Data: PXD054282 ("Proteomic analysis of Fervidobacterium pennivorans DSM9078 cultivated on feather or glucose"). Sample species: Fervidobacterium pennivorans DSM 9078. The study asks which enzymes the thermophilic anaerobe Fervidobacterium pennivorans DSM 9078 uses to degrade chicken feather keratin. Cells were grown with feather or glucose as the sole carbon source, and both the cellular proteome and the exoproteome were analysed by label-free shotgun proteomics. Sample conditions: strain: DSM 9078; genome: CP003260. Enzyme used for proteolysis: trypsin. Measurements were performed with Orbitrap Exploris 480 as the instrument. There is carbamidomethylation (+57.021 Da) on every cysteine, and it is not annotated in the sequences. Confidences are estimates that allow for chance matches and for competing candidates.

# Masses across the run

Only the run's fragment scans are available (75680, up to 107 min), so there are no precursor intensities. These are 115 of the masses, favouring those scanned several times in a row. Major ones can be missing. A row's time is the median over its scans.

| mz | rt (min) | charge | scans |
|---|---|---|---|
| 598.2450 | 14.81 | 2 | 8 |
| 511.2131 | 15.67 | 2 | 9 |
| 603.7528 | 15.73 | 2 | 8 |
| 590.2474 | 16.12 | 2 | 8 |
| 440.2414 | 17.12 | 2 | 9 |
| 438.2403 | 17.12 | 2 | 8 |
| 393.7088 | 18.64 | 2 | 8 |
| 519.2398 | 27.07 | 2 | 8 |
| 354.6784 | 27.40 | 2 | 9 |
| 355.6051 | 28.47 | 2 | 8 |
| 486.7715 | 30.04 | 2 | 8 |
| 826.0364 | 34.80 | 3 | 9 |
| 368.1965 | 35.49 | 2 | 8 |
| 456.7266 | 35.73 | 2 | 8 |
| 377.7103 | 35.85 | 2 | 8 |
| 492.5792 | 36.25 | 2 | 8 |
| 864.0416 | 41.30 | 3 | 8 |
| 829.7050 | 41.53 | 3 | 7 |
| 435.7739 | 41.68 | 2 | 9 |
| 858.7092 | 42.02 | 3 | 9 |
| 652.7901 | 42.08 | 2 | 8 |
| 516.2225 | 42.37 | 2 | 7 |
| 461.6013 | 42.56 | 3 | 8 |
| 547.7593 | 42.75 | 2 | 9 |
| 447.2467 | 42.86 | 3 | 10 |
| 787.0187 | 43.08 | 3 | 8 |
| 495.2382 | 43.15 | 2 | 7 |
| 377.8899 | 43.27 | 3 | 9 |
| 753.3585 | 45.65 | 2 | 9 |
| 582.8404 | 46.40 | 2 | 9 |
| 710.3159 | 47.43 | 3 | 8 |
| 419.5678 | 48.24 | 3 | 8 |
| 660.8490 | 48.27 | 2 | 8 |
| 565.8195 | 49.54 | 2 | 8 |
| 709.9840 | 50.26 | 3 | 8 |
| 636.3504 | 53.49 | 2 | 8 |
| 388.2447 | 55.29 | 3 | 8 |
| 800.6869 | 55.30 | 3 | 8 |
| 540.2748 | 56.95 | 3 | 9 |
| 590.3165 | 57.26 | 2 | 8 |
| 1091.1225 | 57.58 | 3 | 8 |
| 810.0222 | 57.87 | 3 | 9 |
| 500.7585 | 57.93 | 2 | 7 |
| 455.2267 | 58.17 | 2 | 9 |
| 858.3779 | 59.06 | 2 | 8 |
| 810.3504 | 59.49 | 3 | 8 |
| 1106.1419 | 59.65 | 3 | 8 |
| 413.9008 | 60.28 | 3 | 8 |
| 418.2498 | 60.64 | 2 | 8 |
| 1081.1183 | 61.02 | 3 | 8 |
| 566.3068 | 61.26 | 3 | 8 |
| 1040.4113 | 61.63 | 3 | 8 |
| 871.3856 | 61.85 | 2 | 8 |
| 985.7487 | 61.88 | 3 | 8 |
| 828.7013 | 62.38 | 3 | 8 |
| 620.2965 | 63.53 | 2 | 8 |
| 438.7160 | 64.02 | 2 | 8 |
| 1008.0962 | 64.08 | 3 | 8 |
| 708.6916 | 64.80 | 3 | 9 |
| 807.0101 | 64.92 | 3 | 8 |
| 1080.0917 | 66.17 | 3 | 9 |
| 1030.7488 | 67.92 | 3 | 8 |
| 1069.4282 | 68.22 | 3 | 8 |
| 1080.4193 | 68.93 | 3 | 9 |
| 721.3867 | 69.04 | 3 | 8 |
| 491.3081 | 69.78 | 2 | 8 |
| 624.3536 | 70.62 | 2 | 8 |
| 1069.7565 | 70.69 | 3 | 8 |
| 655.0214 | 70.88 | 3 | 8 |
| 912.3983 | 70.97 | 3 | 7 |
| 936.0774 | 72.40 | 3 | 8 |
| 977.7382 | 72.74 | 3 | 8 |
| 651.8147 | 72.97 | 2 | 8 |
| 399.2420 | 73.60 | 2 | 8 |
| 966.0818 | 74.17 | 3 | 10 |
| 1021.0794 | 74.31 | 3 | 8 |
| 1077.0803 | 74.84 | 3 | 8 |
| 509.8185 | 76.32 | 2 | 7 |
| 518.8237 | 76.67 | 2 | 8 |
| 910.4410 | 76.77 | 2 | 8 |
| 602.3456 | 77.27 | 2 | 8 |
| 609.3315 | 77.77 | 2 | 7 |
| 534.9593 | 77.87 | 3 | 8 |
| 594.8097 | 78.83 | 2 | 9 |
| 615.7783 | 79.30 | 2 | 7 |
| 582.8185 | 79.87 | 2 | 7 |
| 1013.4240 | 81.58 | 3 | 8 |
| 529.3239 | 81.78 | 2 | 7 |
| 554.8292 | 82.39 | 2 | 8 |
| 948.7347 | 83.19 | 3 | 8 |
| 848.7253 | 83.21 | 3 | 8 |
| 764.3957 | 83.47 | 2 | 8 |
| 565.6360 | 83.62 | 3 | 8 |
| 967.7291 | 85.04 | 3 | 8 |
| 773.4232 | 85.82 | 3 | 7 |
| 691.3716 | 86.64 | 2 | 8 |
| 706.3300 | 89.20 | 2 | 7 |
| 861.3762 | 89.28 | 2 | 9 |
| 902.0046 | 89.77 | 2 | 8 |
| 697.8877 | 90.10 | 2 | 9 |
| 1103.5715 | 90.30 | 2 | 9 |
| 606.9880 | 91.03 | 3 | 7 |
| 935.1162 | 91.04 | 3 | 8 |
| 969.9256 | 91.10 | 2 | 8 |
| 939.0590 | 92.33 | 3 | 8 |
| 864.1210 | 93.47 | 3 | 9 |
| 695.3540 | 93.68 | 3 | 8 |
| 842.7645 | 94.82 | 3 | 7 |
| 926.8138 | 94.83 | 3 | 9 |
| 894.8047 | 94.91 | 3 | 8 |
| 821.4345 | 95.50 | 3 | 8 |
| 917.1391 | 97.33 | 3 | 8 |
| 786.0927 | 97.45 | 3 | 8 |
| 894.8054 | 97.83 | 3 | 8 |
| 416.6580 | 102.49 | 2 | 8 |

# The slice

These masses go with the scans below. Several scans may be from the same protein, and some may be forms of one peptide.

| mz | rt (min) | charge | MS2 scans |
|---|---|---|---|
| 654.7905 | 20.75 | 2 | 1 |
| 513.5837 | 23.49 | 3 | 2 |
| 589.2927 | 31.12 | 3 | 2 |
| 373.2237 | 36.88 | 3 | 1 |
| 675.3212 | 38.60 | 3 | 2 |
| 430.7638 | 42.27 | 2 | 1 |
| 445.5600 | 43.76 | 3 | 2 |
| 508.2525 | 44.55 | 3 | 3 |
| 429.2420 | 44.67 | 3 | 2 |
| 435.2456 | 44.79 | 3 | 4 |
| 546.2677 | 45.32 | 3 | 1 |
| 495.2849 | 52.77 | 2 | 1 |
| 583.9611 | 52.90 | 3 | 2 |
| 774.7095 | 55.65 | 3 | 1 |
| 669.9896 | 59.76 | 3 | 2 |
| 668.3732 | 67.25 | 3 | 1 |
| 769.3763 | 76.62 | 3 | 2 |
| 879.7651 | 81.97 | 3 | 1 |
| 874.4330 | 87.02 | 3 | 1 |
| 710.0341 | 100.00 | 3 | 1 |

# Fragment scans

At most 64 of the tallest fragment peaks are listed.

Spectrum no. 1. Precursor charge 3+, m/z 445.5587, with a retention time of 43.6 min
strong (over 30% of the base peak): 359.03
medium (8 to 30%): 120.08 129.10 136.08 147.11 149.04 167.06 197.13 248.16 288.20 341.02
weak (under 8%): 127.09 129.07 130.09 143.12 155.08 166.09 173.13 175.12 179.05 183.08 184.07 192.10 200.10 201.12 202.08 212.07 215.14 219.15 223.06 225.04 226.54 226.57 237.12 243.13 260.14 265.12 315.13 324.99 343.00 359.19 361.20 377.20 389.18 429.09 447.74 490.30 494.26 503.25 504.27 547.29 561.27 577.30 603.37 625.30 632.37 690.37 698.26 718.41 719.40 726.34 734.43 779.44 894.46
Best match: NNEMKDLLETK
Match confidence: fairly confident, 90%
Identified fragments: 129.10 = y1-H2O+ | 130.09 = y1-NH3+ | 147.11 = y1+ | 212.07 = b2-NH3+ | 248.16 = y2+ | 359.19 = y3-H2O+ | 377.20 = y3+ | 603.37 = y5+

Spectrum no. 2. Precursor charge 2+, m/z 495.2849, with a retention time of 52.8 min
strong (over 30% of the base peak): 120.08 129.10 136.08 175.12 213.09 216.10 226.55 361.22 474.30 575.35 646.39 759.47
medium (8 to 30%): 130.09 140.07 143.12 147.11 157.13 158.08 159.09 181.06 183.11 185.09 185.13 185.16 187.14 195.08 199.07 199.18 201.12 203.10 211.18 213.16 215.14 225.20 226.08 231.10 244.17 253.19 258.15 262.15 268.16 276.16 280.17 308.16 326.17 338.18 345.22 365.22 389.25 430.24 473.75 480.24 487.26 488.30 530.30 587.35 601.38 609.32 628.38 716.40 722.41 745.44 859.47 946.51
Best match: ETLATLVSR
Match confidence: confident, 99%
Identified fragments: 175.12 = y1+ | 203.10 = a2+ | 213.09 = b2-H2O+ | 231.10 = b2+ | 262.15 = y2+ | 326.17 = b3-H2O+ | 361.22 = y3+ | 474.30 = y4+ | 575.35 = y5+ | 628.38 = y6-H2O+ | 646.39 = y6+ | 759.47 = y7+

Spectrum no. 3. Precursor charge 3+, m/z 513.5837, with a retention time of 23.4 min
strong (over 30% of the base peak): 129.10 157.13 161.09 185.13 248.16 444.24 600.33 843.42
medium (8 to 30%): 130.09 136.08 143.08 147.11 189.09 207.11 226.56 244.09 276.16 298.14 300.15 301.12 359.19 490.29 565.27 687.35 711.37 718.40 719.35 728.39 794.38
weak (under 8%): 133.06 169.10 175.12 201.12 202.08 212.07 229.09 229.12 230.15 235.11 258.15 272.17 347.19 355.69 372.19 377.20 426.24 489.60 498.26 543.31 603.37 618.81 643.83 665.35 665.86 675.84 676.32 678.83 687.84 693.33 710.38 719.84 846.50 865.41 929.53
Compared with scan 1, this peptide measures about 204.08 Da heavier. The peaks in common include that scan's y1+, y2+, y3+ and y5+.
Best match: TSNNEM[Oxidation]KDLLETK
Match confidence: confident, 99%
Identified fragments: 129.10 = y1-H2O+ | 130.09 = y1-NH3+ | 147.11 = y1+ | 161.09 = a2+ | 189.09 = b2+ | 230.15 = y2-H2O+ | 248.16 = y2+ | 359.19 = y3-H2O+ | 377.20 = y3+ | 490.29 = y4+ | 603.37 = y5+ | 618.81 = y10++ | 675.84 = y11++ | 687.35 = y12-CH4SO++ | 718.40 = y6+ | 719.35 = y12++ | 846.50 = y7+ | 929.53 = y8-CH4SO+

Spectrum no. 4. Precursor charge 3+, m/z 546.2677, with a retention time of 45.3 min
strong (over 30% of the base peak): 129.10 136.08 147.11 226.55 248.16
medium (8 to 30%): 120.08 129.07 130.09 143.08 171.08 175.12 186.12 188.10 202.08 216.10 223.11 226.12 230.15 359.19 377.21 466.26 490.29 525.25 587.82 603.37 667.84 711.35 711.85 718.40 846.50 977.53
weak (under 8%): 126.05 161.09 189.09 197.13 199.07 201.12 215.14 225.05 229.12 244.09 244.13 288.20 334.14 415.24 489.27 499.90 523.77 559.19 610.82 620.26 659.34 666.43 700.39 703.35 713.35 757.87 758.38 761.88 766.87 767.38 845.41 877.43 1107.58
Compared with scan 1, this peptide measures about 302.13 Da heavier. The peaks in common include scan 1's y1+, y2+, y3+ and y5+.
Best match: NTSNNEMKDLLETK
Match confidence: confident, 99%
Identified fragments: 129.10 = y1-H2O+ | 130.09 = y1-NH3+ | 147.11 = y1+ | 188.10 = a2+ | 199.07 = b2-NH3+ | 216.10 = b2+ | 230.15 = y2-H2O+ | 248.16 = y2+ | 359.19 = y3-H2O+ | 377.21 = y3+ | 415.24 = y7-NH3++ | 489.27 = y8++ | 490.29 = y4+ | 603.37 = y5+ | 610.82 = y10++ | 667.84 = y11++ | 700.39 = y6-H2O+ | 711.35 = y12++ | 711.85 = y12++ M+1 | 718.40 = y6+ | 761.88 = y13++ | 846.50 = y7+ | 977.53 = y8+

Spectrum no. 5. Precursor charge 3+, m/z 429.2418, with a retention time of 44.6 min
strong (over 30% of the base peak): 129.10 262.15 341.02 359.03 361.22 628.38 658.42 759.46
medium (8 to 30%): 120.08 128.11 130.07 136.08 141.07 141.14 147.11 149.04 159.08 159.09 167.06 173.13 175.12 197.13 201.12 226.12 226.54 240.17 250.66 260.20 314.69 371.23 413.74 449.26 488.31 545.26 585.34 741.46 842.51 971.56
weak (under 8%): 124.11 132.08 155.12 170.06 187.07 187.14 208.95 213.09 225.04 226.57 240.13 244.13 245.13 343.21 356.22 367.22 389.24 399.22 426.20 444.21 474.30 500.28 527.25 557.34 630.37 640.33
Relative to scan 2, this peptide measures about 296.15 Da heavier. Recurring here: scan 2's y1+, y2+, y3+ and y4+.
Best match: ADKETLAT[Dehydrated]LVSR
Match confidence: fairly confident, 90%
Identified fragments: 159.08 = a2+ | 175.12 = y1+ | 187.07 = b2+ | 245.13 = y2-NH3+ | 262.15 = y2+ | 314.69 = y6++ | 343.21 = y3-H2O+ | 361.22 = y3+ | 367.22 = y10+++ | 371.23 = y7++ | 426.20 = b4-H2O+ | 444.21 = b4+ | 474.30 = y4+ | 527.25 = b5-H2O+ | 545.26 = b5+ | 557.34 = y5+ | 628.38 = y6+ | 640.33 = b6-H2O+ | 741.46 = y7+ | 842.51 = y8+ | 971.56 = y9+

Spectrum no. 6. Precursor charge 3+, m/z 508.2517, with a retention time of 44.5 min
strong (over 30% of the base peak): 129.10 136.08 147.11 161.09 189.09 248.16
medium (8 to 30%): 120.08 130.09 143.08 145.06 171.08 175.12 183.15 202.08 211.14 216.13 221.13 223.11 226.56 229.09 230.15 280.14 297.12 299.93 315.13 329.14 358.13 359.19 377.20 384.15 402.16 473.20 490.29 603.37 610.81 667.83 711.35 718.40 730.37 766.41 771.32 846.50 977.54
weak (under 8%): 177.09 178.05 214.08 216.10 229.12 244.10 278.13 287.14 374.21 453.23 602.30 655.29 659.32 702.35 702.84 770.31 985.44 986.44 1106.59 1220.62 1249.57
Against scan 3, this peptide measures about 16.00 Da lighter. Recurring here: scan 3's b2+, y1+, y2+, y3+, y4+, y5+, y6+ and y7+. Shifted by that mass, divided by the ion's charge: that scan's y10++ to 610.81, y11++ to 667.83, y12++ to 711.35.
Best match: TSNNEMKDLLETK
Match confidence: confident, 99%
Identified fragments: 129.10 = y1-H2O+ | 130.09 = y1-NH3+ | 147.11 = y1+ | 161.09 = a2+ | 171.08 = b2-H2O+ | 189.09 = b2+ | 202.08 = internal SN | 229.09 = internal NN | 229.12 = internal DL | 230.15 = y2-H2O+ | 248.16 = y2+ | 358.13 = internal NNE | 359.19 = y3-H2O+ | 377.20 = y3+ | 490.29 = y4+ | 602.30 = y10-NH3++ | 603.37 = y5+ | 610.81 = y10++ | 659.32 = y11-NH3++ | 667.83 = y11++ | 702.35 = y12-H2O++ | 702.84 = y12-NH3++ | 711.35 = y12++ | 718.40 = y6+ | 846.50 = y7+ | 977.54 = y8+ | 1220.62 = y10+

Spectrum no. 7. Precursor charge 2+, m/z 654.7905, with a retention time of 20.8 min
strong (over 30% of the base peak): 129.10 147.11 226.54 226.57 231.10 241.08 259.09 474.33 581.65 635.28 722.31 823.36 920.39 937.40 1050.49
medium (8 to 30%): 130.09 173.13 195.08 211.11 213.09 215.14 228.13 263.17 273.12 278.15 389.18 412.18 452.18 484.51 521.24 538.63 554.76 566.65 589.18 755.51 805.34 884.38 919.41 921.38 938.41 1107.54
Best match: EELNTSNNEMK
Match confidence: confident, 99%
Identified fragments: 129.10 = y1-H2O+ | 130.09 = y1-NH3+ | 147.11 = y1+ | 228.13 = internal LN | 231.10 = a2+ | 241.08 = b2-H2O+ | 259.09 = b2+ | 278.15 = y2+ | 389.18 = y3-H2O+ | 412.18 = y7++ | 521.24 = y4+ | 635.28 = y5+ | 722.31 = y6+ | 805.34 = y7-H2O+ | 823.36 = y7+ | 884.38 = b8-H2O+ | 919.41 = y8-H2O+ | 920.39 = y8-NH3+ | 937.40 = y8+ | 1050.49 = y9+

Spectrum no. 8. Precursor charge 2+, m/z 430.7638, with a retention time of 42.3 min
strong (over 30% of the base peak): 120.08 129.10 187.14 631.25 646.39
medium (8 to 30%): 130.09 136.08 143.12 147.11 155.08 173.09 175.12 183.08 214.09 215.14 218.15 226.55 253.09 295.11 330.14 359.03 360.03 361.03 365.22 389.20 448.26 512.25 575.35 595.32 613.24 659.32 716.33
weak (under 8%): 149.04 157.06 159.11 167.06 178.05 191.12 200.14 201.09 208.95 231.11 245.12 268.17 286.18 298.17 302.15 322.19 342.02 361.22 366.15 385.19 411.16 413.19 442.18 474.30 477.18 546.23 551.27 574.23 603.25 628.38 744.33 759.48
Compared with scan 2, this peptide measures about 129.04 Da lighter. Shared peaks include that scan's y1+, y3+, y4+, y5+, y6+ and y7+.
Best match: TLATLVSR
Match confidence: confident, 99%
Identified fragments: 175.12 = y1+ | 187.14 = a2+ | 215.14 = b2+ | 245.12 = y2-NH3+ | 268.17 = b3-H2O+ | 286.18 = b3+ | 361.22 = y3+ | 474.30 = y4+ | 575.35 = y5+ | 628.38 = y6-H2O+ | 646.39 = y6+ | 759.48 = y7+

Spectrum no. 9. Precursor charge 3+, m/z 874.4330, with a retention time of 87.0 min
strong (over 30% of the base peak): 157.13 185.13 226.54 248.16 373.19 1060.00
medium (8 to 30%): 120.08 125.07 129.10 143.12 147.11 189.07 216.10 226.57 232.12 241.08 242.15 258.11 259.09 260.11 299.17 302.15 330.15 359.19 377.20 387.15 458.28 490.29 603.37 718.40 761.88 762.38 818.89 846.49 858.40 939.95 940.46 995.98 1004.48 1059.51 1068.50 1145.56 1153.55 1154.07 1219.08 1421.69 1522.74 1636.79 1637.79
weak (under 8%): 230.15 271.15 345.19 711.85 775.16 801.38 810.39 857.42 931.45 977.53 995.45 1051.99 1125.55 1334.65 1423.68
Relative to scan 4, the neutral mass is about 984.50 Da heavier. The peaks in common include that scan's y2+, y3+, y4+, y5+, y6+, y7+, y8+ and y13++.
Best match: AIMGIQEELNTSNNEMKDLLETK
Match confidence: confident, 99%
Identified fragments: 129.10 = y1-H2O+ | 147.11 = y1+ | 157.13 = a2+ | 185.13 = b2+ | 189.07 = internal MG | 216.10 = internal NT | 230.15 = y2-H2O+ | 241.08 = internal EE-H2O | 242.15 = internal IQ | 248.16 = y2+ | 258.11 = internal QE | 259.09 = internal EE | 299.17 = internal GIQ | 302.15 = internal IMG | 345.19 = a4+ | 359.19 = y3-H2O+ | 373.19 = b4+ | 377.20 = y3+ | 387.15 = internal QEE | 490.29 = y4+ | 603.37 = y5+ | 718.40 = y6+ | 761.88 = y13++ | 762.38 = y13++ M+1 | 810.39 = y14-NH3++ | 818.89 = y14++ | 846.49 = y7+ | 931.45 = y16-NH3++ | 939.95 = y16++ | 940.46 = y16++ M+1 | 977.53 = y8+ | 1004.48 = y17++ | 1059.51 = y18-H2O++ | 1060.00 = y18-NH3++ | 1068.50 = y18++ | 1153.55 = y20++ | 1219.08 = y21++ | 1334.65 = y11+ | 1421.69 = y12+ | 1522.74 = y13+ | 1636.79 = y14+ | 1637.79 = y14+ M+1

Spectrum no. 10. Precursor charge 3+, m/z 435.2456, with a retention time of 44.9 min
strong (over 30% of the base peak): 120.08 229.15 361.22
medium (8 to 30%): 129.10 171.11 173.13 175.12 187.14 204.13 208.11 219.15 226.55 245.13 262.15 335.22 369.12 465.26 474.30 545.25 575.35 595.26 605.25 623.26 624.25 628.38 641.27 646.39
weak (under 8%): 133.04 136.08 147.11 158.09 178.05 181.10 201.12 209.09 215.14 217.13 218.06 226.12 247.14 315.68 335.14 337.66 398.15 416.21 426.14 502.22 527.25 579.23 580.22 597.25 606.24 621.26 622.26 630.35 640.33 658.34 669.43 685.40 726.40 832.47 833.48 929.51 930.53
Compared with scan 5, this peptide measures about 18.01 Da heavier. Shared peaks include scan 5's b5+, y1+, y2+, y3+ and y4+. Moved by the same mass: scan 5's y5+ to 575.35, y6+ to 646.39.
Best match: ADKETLATLVSR
Match confidence: confident, 99%
Identified fragments: 158.09 = y1-NH3+ | 175.12 = y1+ | 245.13 = y2-NH3+ | 262.15 = y2+ | 361.22 = y3+ | 474.30 = y4+ | 527.25 = b5-H2O+ | 545.25 = b5+ | 575.35 = y5+ | 628.38 = y6-H2O+ | 640.33 = b6-H2O+ | 646.39 = y6+ | 658.34 = b6+

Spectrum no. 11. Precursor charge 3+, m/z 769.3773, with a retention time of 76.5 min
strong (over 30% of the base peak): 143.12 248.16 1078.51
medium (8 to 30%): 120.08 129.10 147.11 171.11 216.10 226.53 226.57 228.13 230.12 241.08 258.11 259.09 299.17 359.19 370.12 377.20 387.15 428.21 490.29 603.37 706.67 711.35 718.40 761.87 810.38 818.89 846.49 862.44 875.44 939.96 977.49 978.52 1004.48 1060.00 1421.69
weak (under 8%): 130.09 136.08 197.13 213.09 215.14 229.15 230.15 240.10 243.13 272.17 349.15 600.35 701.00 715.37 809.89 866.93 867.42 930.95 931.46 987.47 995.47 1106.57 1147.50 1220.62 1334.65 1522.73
Relative to scan 9, the neutral mass is about 315.17 Da lighter. The peaks in common include that scan's y7+, y11+, y12+, y13+, y13++, y14++, y16++ and y17++.
Best match: GIQEELNTSNNEMKDLLETK
Match confidence: confident, 99%
Identified fragments: 129.10 = y1-H2O+ | 130.09 = y1-NH3+ | 143.12 = a2+ | 147.11 = y1+ | 171.11 = b2+ | 215.14 = internal EL-CO | 216.10 = internal NT | 228.13 = internal LN | 230.12 = internal QE-CO | 230.15 = y2-H2O+ | 240.10 = internal QE-H2O | 241.08 = internal EE-H2O | 243.13 = internal EL | 248.16 = y2+ | 258.11 = internal QE | 259.09 = internal EE | 299.17 = b3+ | 359.19 = y3-H2O+ | 377.20 = y3+ | 387.15 = internal QEE | 428.21 = b4+ | 490.29 = y4+ | 603.37 = y5+ | 711.35 = y12++ | 718.40 = y6+ | 761.87 = y13++ | 809.89 = y14-H2O++ | 810.38 = y14-NH3++ | 818.89 = y14++ | 846.49 = y7+ | 866.93 = y15-NH3++ | 867.42 = b8-H2O+ | 875.44 = y15++ | 930.95 = y16-H2O++ | 931.46 = y16-H2O++ M+1 | 939.96 = y16++ | 995.47 = y17-H2O++ | 1004.48 = y17++ | 1060.00 = y18-NH3++ | 1106.57 = y9+ | 1220.62 = y10+ | 1334.65 = y11+ | 1421.69 = y12+ | 1522.73 = y13+

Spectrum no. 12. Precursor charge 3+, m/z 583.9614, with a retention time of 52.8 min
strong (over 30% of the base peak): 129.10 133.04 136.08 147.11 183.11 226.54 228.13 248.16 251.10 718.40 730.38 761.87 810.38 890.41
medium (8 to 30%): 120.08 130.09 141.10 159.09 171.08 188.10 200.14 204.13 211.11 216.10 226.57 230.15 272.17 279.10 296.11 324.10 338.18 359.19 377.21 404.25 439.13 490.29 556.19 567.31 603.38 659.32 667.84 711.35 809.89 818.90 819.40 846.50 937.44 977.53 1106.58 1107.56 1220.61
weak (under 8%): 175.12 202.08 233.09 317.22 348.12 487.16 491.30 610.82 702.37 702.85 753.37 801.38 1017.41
Relative to scan 4, the neutral mass is about 113.08 Da heavier. Recurring here: that scan's y5+, y6+, y7+, y8+, y10++, y11++, y12++ and y13++.
Best match: LNTSNNEMKDLLETK
Match confidence: confident, 99%
Identified fragments: 129.10 = y1-H2O+ | 130.09 = y1-NH3+ | 147.11 = y1+ | 188.10 = internal NT-CO | 200.14 = a2+ | 202.08 = internal SN | 211.11 = b2-NH3+ | 216.10 = internal NT | 228.13 = b2+ | 230.15 = y2-H2O+ | 248.16 = y2+ | 359.19 = y3-H2O+ | 377.21 = y3+ | 490.29 = y4+ | 603.38 = y5+ | 610.82 = y10++ | 659.32 = y11-NH3++ | 667.84 = y11++ | 711.35 = y12++ | 718.40 = y6+ | 753.37 = y13-NH3++ | 761.87 = y13++ | 809.89 = y14-H2O++ | 810.38 = y14-NH3++ | 818.90 = y14++ | 819.40 = y14++ M+1 | 846.50 = y7+ | 977.53 = y8+ | 1106.58 = y9+ | 1220.61 = y10+

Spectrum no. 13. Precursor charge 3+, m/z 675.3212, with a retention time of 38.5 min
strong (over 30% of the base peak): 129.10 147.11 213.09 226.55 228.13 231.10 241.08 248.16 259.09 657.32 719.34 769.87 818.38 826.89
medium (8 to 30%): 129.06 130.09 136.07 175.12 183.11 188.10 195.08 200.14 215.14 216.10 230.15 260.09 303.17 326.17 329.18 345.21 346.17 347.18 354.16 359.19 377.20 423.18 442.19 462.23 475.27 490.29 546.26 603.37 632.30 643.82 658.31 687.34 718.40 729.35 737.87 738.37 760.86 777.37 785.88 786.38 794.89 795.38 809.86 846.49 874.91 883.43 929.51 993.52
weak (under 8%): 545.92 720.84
Relative to scan 3, this peptide measures about 485.21 Da heavier. Recurring here: scan 3's y1+, y2+, y3+, y4+, y5+, y6+, y7+ and y12++.
Best match: EELNTSNNEM[Oxidation]KDLLETK
Match confidence: confident, 99%
Identified fragments: 129.10 = y1-H2O+ | 130.09 = y1-NH3+ | 147.11 = y1+ | 188.10 = internal NT-CO | 200.14 = internal LN-CO | 216.10 = internal NT | 228.13 = internal LN | 230.15 = y2-H2O+ | 231.10 = a2+ | 241.08 = b2-H2O+ | 248.16 = y2+ | 259.09 = b2+ | 354.16 = b3-H2O+ | 359.19 = y3-H2O+ | 377.20 = y3+ | 490.29 = y4+ | 603.37 = y5+ | 632.30 = y16+++ | 718.40 = y6+ | 719.34 = y12++ | 737.87 = y13-CH4SO++ | 738.37 = y13-CH4SO++ M+1 | 760.86 = y13-H2O++ | 769.87 = y13++ | 794.89 = y14-CH4SO++ | 818.38 = y14-NH3++ | 826.89 = y14++ | 846.49 = y7+ | 874.91 = y15-NH3++ | 883.43 = y15++ | 993.52 = y8+

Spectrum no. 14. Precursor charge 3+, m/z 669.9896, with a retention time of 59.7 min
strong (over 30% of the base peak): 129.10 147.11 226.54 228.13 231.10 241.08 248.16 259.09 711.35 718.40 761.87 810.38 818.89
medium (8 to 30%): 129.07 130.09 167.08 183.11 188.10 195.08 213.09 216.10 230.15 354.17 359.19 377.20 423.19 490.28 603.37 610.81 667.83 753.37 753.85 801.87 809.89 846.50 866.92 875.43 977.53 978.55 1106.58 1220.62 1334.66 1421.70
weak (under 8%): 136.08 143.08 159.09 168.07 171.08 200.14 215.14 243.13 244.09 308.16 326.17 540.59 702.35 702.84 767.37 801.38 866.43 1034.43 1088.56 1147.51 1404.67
Against scan 13, the neutral mass is about 15.99 Da lighter. The peaks in common include that scan's b2+, y1+, y2+, y3+, y4+, y5+, y6+ and y7+. Moved by the same mass, divided by the ion's charge: scan 13's y8+ to 977.53, y12++ to 711.35, y13++ to 761.87, y14++ to 818.89, y15++ to 875.43.
Best match: EELNTSNNEMKDLLETK
Match confidence: confident, 99%
Identified fragments: 129.10 = y1-H2O+ | 130.09 = y1-NH3+ | 147.11 = y1+ | 188.10 = internal NT-CO | 200.14 = internal LN-CO | 215.14 = internal EL-CO | 216.10 = internal NT | 228.13 = internal LN | 230.15 = y2-H2O+ | 231.10 = a2+ | 241.08 = b2-H2O+ | 243.13 = internal EL | 244.09 = internal NE | 248.16 = y2+ | 259.09 = b2+ | 354.17 = b3-H2O+ | 359.19 = y3-H2O+ | 377.20 = y3+ | 490.28 = y4+ | 603.37 = y5+ | 610.81 = y10++ | 667.83 = y11++ | 702.35 = y12-H2O++ | 702.84 = y12-NH3++ | 711.35 = y12++ | 718.40 = y6+ | 753.37 = y13-NH3++ | 761.87 = y13++ | 809.89 = y14-H2O++ | 810.38 = y14-NH3++ | 818.89 = y14++ | 846.50 = y7+ | 866.43 = y15-H2O++ | 866.92 = y15-NH3++ | 875.43 = y15++ | 977.53 = y8+ | 1088.56 = y9-H2O+ | 1106.58 = y9+ | 1220.62 = y10+ | 1334.66 = y11+ | 1404.67 = y12-NH3+ | 1421.70 = y12+

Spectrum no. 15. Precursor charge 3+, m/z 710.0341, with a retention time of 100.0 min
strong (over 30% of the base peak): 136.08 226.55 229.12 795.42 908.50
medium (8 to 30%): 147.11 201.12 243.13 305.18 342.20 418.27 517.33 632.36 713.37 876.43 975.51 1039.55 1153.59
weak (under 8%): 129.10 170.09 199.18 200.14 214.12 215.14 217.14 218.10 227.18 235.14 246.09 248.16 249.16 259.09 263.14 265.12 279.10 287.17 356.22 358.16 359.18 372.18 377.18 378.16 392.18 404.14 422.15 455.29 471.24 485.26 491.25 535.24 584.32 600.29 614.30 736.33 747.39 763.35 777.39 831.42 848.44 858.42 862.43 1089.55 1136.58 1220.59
Best match: VELLEEYVNMIYDVLGTK
Match confidence: confident, 99%
Identified fragments: 129.10 = y1-H2O+ | 136.08 = Y immonium | 147.11 = y1+ | 199.18 = internal LL-CO | 201.12 = a2+ | 214.12 = internal VN | 215.14 = internal EL-CO | 218.10 = internal NM-CO | 227.18 = internal LL | 229.12 = b2+ | 235.14 = internal YV-CO | 243.13 = internal EL | 246.09 = internal NM | 248.16 = y2+ | 259.09 = internal EE | 263.14 = internal YV | 279.10 = internal YD | 287.17 = y3-H2O+ | 305.18 = y3+ | 342.20 = b3+ | 356.22 = internal ELL | 359.18 = internal NMI | 372.18 = internal LEE | 377.18 = internal YVN | 378.16 = internal YDV | 392.18 = internal EYV | 404.14 = internal EEY-H2O | 418.27 = y4+ | 422.15 = internal EEY | 455.29 = b4+ | 485.26 = internal ELLE | 491.25 = internal IYDV | 517.33 = y5+ | 535.24 = internal LEEY | 584.32 = b5+ | 632.36 = y6+ | 713.37 = b6+ | 795.42 = y7+ | 848.44 = a7+ | 858.42 = b7-H2O+ | 876.43 = b7+ | 908.50 = y8+ | 975.51 = b8+ | 1039.55 = y9+ | 1089.55 = b9+ | 1136.58 = y10-NH3+ | 1153.59 = y10+ | 1220.59 = b10+

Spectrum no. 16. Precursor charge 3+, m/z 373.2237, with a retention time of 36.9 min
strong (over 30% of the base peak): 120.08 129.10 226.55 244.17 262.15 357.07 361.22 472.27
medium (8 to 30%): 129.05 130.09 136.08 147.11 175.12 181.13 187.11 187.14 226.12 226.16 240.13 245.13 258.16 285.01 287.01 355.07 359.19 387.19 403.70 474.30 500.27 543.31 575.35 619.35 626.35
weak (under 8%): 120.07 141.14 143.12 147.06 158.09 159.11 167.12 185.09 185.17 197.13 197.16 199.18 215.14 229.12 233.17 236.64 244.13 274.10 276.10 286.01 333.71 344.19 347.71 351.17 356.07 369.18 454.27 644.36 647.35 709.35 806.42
Relative to scan 2, this peptide measures about 128.09 Da heavier. Shared peaks include that scan's y1+, y2+, y3+, y4+ and y5+. Shifted by that mass: that scan's b2+ to 359.19 (b3+ here).
Best match: KETLATLVSR
Match confidence: confident, 99%
Identified fragments: 158.09 = y1-NH3+ | 175.12 = y1+ | 236.64 = b4++ | 240.13 = b2-H2O+ | 245.13 = y2-NH3+ | 262.15 = y2+ | 344.19 = y3-NH3+ | 359.19 = b3+ | 361.22 = y3+ | 454.27 = b4-H2O+ | 472.27 = b4+ | 474.30 = y4+ | 543.31 = b5+ | 575.35 = y5+ | 626.35 = b6-H2O+ | 644.36 = b6+

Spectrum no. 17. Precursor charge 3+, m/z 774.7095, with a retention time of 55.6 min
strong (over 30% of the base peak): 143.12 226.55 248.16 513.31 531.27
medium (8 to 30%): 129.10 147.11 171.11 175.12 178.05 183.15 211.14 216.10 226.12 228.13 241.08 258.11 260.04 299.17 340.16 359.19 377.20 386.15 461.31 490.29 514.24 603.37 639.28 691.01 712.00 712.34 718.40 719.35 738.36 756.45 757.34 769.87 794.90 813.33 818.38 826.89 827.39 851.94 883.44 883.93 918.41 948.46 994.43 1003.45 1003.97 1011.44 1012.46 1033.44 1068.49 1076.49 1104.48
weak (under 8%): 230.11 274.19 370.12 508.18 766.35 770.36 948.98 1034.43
Relative to scan 11, the neutral mass is about 16.00 Da heavier. The peaks in common include that scan's b2+, b3+, y1+, y2+, y3+, y4+, y5+ and y6+. Moved by the same mass, divided by the ion's charge: that scan's y12++ to 719.35, y13++ to 769.87, y14++ to 826.89, y15++ to 883.44.
Best match: GIQEELNTSNNEM[Oxidation]KDLLETK
Match confidence: confident, 99%
Identified fragments: 129.10 = y1-H2O+ | 143.12 = a2+ | 147.11 = y1+ | 171.11 = b2+ | 248.16 = y2+ | 299.17 = b3+ | 359.19 = y3-H2O+ | 377.20 = y3+ | 490.29 = y4+ | 603.37 = y5+ | 718.40 = y6+ | 719.35 = y12++ | 769.87 = y13++ | 794.90 = y14-CH4SO++ | 818.38 = y14-NH3++ | 826.89 = y14++ | 827.39 = y14++ M+1 | 883.44 = y15++ | 1003.97 = y17-NH3++ | 1068.49 = b10-H2O+ | 1076.49 = y18++

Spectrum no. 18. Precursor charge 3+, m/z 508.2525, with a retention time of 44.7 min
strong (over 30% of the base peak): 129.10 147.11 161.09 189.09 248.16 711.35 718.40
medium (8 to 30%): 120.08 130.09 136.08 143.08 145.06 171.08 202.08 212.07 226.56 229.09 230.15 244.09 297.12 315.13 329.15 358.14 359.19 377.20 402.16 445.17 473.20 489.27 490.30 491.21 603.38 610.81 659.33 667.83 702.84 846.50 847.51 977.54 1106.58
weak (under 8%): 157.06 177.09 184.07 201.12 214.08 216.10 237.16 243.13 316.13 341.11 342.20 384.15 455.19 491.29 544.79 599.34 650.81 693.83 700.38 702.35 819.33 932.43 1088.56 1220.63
Same precursor as scan 6 and at about the same time. Shared peaks include that scan's y5+, y6+, y7+, y8+, y10+, y10++, y11++ and y12++.
Best match: TSNNEMKDLLETK
Match confidence: confident, 99%
Identified fragments: 129.10 = y1-H2O+ | 130.09 = y1-NH3+ | 147.11 = y1+ | 161.09 = a2+ | 171.08 = b2-H2O+ | 184.07 = internal SN-H2O | 189.09 = b2+ | 202.08 = internal SN | 216.10 = internal NE-CO | 229.09 = internal NN | 230.15 = y2-H2O+ | 243.13 = internal LE | 244.09 = internal NE | 248.16 = y2+ | 316.13 = internal SNN | 342.20 = internal DLL | 358.14 = internal NNE | 359.19 = y3-H2O+ | 377.20 = y3+ | 445.17 = internal SNNE | 489.27 = y8++ | 544.79 = y9-H2O++ | 603.38 = y5+ | 610.81 = y10++ | 659.33 = y11-NH3++ | 667.83 = y11++ | 702.35 = y12-H2O++ | 702.84 = y12-NH3++ | 711.35 = y12++ | 718.40 = y6+ | 846.50 = y7+ | 977.54 = y8+ | 1088.56 = y9-H2O+ | 1106.58 = y9+ | 1220.63 = y10+

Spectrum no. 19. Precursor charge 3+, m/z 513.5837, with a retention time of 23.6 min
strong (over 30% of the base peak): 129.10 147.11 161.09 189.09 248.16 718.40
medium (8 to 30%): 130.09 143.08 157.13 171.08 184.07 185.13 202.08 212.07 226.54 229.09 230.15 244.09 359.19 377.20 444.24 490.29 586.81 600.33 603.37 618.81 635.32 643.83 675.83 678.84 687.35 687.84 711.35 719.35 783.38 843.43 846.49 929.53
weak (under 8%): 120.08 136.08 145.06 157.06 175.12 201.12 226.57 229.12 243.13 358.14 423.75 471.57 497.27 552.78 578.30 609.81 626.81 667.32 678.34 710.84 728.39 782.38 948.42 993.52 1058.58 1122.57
Same precursor as scan 3 and at about the same time. Recurring here: scan 3's y3+, y4+, y5+, y6+, y7+, y10++, y11++ and y12++.
Best match: TSNNEM[Oxidation]KDLLETK
Match confidence: confident, 99%
Identified fragments: 129.10 = y1-H2O+ | 130.09 = y1-NH3+ | 147.11 = y1+ | 161.09 = a2+ | 171.08 = b2-H2O+ | 184.07 = internal SN-H2O | 189.09 = b2+ | 201.12 = internal DL-CO | 202.08 = internal SN | 229.09 = internal NN | 229.12 = internal DL | 230.15 = y2-H2O+ | 243.13 = internal LE | 244.09 = internal NE | 248.16 = y2+ | 358.14 = internal NNE | 359.19 = y3-H2O+ | 377.20 = y3+ | 423.75 = y7++ | 490.29 = y4+ | 497.27 = y8++ | 552.78 = y9-H2O++ | 586.81 = y10-CH4SO++ | 603.37 = y5+ | 609.81 = y10-H2O++ | 618.81 = y10++ | 643.83 = y11-CH4SO++ | 667.32 = y11-NH3++ | 675.83 = y11++ | 687.35 = y12-CH4SO++ | 687.84 = y12-CH4SO++ M+1 | 710.84 = y12-NH3++ | 718.40 = y6+ | 719.35 = y12++ | 846.49 = y7+ | 929.53 = y8-CH4SO+ | 993.52 = y8+ | 1122.57 = y9+

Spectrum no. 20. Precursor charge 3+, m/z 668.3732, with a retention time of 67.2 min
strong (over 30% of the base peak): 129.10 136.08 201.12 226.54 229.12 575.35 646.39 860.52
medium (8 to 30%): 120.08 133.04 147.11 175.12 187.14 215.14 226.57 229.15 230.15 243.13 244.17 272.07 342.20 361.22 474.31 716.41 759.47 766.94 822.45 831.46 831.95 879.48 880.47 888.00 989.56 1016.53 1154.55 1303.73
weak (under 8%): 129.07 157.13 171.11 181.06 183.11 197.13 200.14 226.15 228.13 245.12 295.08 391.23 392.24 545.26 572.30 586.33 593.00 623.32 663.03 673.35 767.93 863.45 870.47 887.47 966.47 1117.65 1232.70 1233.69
Compared with scan 10, the neutral mass is about 699.38 Da heavier. Shared peaks include that scan's y1+, y3+, y4+, y5+ and y6+.
Best match: DLLETKADKETLATLVSR
Match confidence: confident, 99%
Identified fragments: 175.12 = y1+ | 187.14 = internal TL-CO | 197.13 = internal TL-H2O | 200.14 = internal KA | 201.12 = a2+ | 215.14 = internal TL | 229.12 = b2+ | 230.15 = internal TK | 243.13 = internal LE | 245.12 = y2-NH3+ | 342.20 = b3+ | 361.22 = y3+ | 474.31 = y4+ | 572.30 = b5+ | 575.35 = y5+ | 646.39 = y6+ | 716.41 = y13++ | 759.47 = y7+ | 766.94 = y14++ | 822.45 = y15-H2O++ | 831.46 = y15++ | 860.52 = y8+ | 879.48 = y16-NH3++ | 888.00 = y16++ | 989.56 = y9+ | 1117.65 = y10+ | 1232.70 = y11+ | 1303.73 = y12+

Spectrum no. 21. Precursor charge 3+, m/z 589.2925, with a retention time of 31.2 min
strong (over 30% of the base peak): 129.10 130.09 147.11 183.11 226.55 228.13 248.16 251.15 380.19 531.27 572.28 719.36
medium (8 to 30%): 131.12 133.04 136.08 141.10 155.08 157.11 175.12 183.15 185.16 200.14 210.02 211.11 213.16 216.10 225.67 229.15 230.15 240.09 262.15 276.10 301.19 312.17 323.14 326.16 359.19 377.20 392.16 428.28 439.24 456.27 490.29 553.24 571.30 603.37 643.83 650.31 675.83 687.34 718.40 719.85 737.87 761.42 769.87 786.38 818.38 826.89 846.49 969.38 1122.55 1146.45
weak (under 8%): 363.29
Compared with scan 12, the neutral mass is about 15.99 Da heavier. The peaks in common include scan 12's b2+, y1+, y2+, y3+, y4+, y5+, y6+ and y7+. Moved by the same mass, divided by the ion's charge: scan 12's y11++ to 675.83, y13++ to 769.87, y14++ to 826.89.
Best match: LNTSNNEM[Oxidation]KDLLETK
Match confidence: confident, 99%
Identified fragments: 129.10 = y1-H2O+ | 130.09 = y1-NH3+ | 147.11 = y1+ | 200.14 = a2+ | 211.11 = b2-NH3+ | 228.13 = b2+ | 230.15 = y2-H2O+ | 248.16 = y2+ | 301.19 = a3+ | 359.19 = y3-H2O+ | 377.20 = y3+ | 490.29 = y4+ | 603.37 = y5+ | 675.83 = y11++ | 718.40 = y6+ | 737.87 = y13-CH4SO++ | 769.87 = y13++ | 818.38 = y14-NH3++ | 826.89 = y14++ | 846.49 = y7+

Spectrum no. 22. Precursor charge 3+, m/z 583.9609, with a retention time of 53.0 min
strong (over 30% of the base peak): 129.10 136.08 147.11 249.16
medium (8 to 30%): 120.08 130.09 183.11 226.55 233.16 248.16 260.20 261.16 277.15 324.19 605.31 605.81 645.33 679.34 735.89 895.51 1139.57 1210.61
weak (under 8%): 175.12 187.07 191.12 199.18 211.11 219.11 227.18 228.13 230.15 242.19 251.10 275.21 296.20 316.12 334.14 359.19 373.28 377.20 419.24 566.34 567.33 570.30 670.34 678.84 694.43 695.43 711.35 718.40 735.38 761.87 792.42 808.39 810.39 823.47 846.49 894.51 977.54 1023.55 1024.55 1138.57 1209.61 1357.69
The same precursor as scan 12 and at about the same time. The peaks in common include that scan's y1+, y2+, y3+, y6+, y7+, y8+, y12++ and y13++.
Best match: LNTSNNEMKDLLETK
Match confidence: confident, 99%
Identified fragments: 129.10 = y1-H2O+ | 130.09 = y1-NH3+ | 147.11 = y1+ | 211.11 = b2-NH3+ | 228.13 = b2+ | 230.15 = y2-H2O+ | 248.16 = y2+ | 359.19 = y3-H2O+ | 377.20 = y3+ | 711.35 = y12++ | 718.40 = y6+ | 761.87 = y13++ | 846.49 = y7+ | 977.54 = y8+

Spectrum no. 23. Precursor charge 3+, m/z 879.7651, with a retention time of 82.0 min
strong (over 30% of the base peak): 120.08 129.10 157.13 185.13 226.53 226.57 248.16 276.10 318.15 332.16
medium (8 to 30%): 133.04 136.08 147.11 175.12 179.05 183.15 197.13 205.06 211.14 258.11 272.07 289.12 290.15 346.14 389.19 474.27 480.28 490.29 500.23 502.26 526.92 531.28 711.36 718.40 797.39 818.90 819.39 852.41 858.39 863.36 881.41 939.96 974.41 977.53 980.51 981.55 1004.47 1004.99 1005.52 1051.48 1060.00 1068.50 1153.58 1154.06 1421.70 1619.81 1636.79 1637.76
Compared with scan 9, the neutral mass is about 16.00 Da heavier. Shared peaks include that scan's y4+, y6+, y8+, y12+, y14+, y14++, y16++ and y17++. Shifted by that mass: that scan's b4+ to 389.19.
Best match: AIM[Oxidation]GIQEELNTSNNEMKDLLETK
Match confidence: confident, 99%
Identified fragments: 129.10 = y1-H2O+ | 147.11 = y1+ | 157.13 = a2+ | 185.13 = b2+ | 248.16 = y2+ | 318.15 = internal IM[Oxidation]G | 332.16 = b3+ | 389.19 = b4+ | 474.27 = a5+ | 490.29 = y4+ | 500.23 = internal IQEE | 502.26 = b5+ | 718.40 = y6+ | 818.90 = y14++ | 939.96 = y16++ | 977.53 = y8+ | 1004.47 = y17++ | 1060.00 = y18-NH3++ | 1421.70 = y12+ | 1636.79 = y14+

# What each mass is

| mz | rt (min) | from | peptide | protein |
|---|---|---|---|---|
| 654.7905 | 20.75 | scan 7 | EELNTSNNEMK | S-layer protein (H9UEM9) |
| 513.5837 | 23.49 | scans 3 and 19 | TSNNEM[Oxidation]KDLLETK | S-layer protein (H9UEM9) |
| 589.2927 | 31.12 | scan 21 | LNTSNNEM[Oxidation]KDLLETK | S-layer protein (H9UEM9) |
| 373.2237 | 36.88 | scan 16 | KETLATLVSR | S-layer protein (H9UEM9) |
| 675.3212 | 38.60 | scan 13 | EELNTSNNEM[Oxidation]KDLLETK | S-layer protein (H9UEM9) |
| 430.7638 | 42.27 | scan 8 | TLATLVSR | S-layer protein (H9UEM9) |
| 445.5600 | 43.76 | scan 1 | NNEMKDLLETK | S-layer protein (H9UEM9) |
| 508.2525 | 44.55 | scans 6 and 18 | TSNNEMKDLLETK | S-layer protein (H9UEM9) |
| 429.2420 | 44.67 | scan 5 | ADKETLAT[Dehydrated]LVSR | S-layer protein (H9UEM9) |
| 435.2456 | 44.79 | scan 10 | ADKETLATLVSR | S-layer protein (H9UEM9) |
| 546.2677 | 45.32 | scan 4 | NTSNNEMKDLLETK | S-layer protein (H9UEM9) |
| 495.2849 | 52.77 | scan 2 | ETLATLVSR | S-layer protein (H9UEM9) |
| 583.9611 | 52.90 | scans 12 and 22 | LNTSNNEMKDLLETK | S-layer protein (H9UEM9) |
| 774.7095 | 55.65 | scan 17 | GIQEELNTSNNEM[Oxidation]KDLLETK | S-layer protein (H9UEM9) |
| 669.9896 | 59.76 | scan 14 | EELNTSNNEMKDLLETK | S-layer protein (H9UEM9) |
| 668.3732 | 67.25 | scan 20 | DLLETKADKETLATLVSR | S-layer protein (H9UEM9) |
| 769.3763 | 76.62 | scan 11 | GIQEELNTSNNEMKDLLETK | S-layer protein (H9UEM9) |
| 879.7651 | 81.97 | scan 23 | AIM[Oxidation]GIQEELNTSNNEMKDLLETK | S-layer protein (H9UEM9) |
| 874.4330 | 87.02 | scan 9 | AIMGIQEELNTSNNEMKDLLETK | S-layer protein (H9UEM9) |
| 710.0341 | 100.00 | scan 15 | VELLEEYVNMIYDVLGTK | S-layer protein (H9UEM9) |

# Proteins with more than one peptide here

- Scans 1, 2, 3, 4, 5, 6, 7, 8, 9, 10, 11, 12, 13, 14, 15, 16, 17, 18, 19, 20, 21, 22 and 23: 14 peptides of S-layer protein (Ferpe_1923, H9UEM9). These scans cover residues 229-281 of its 429 residues.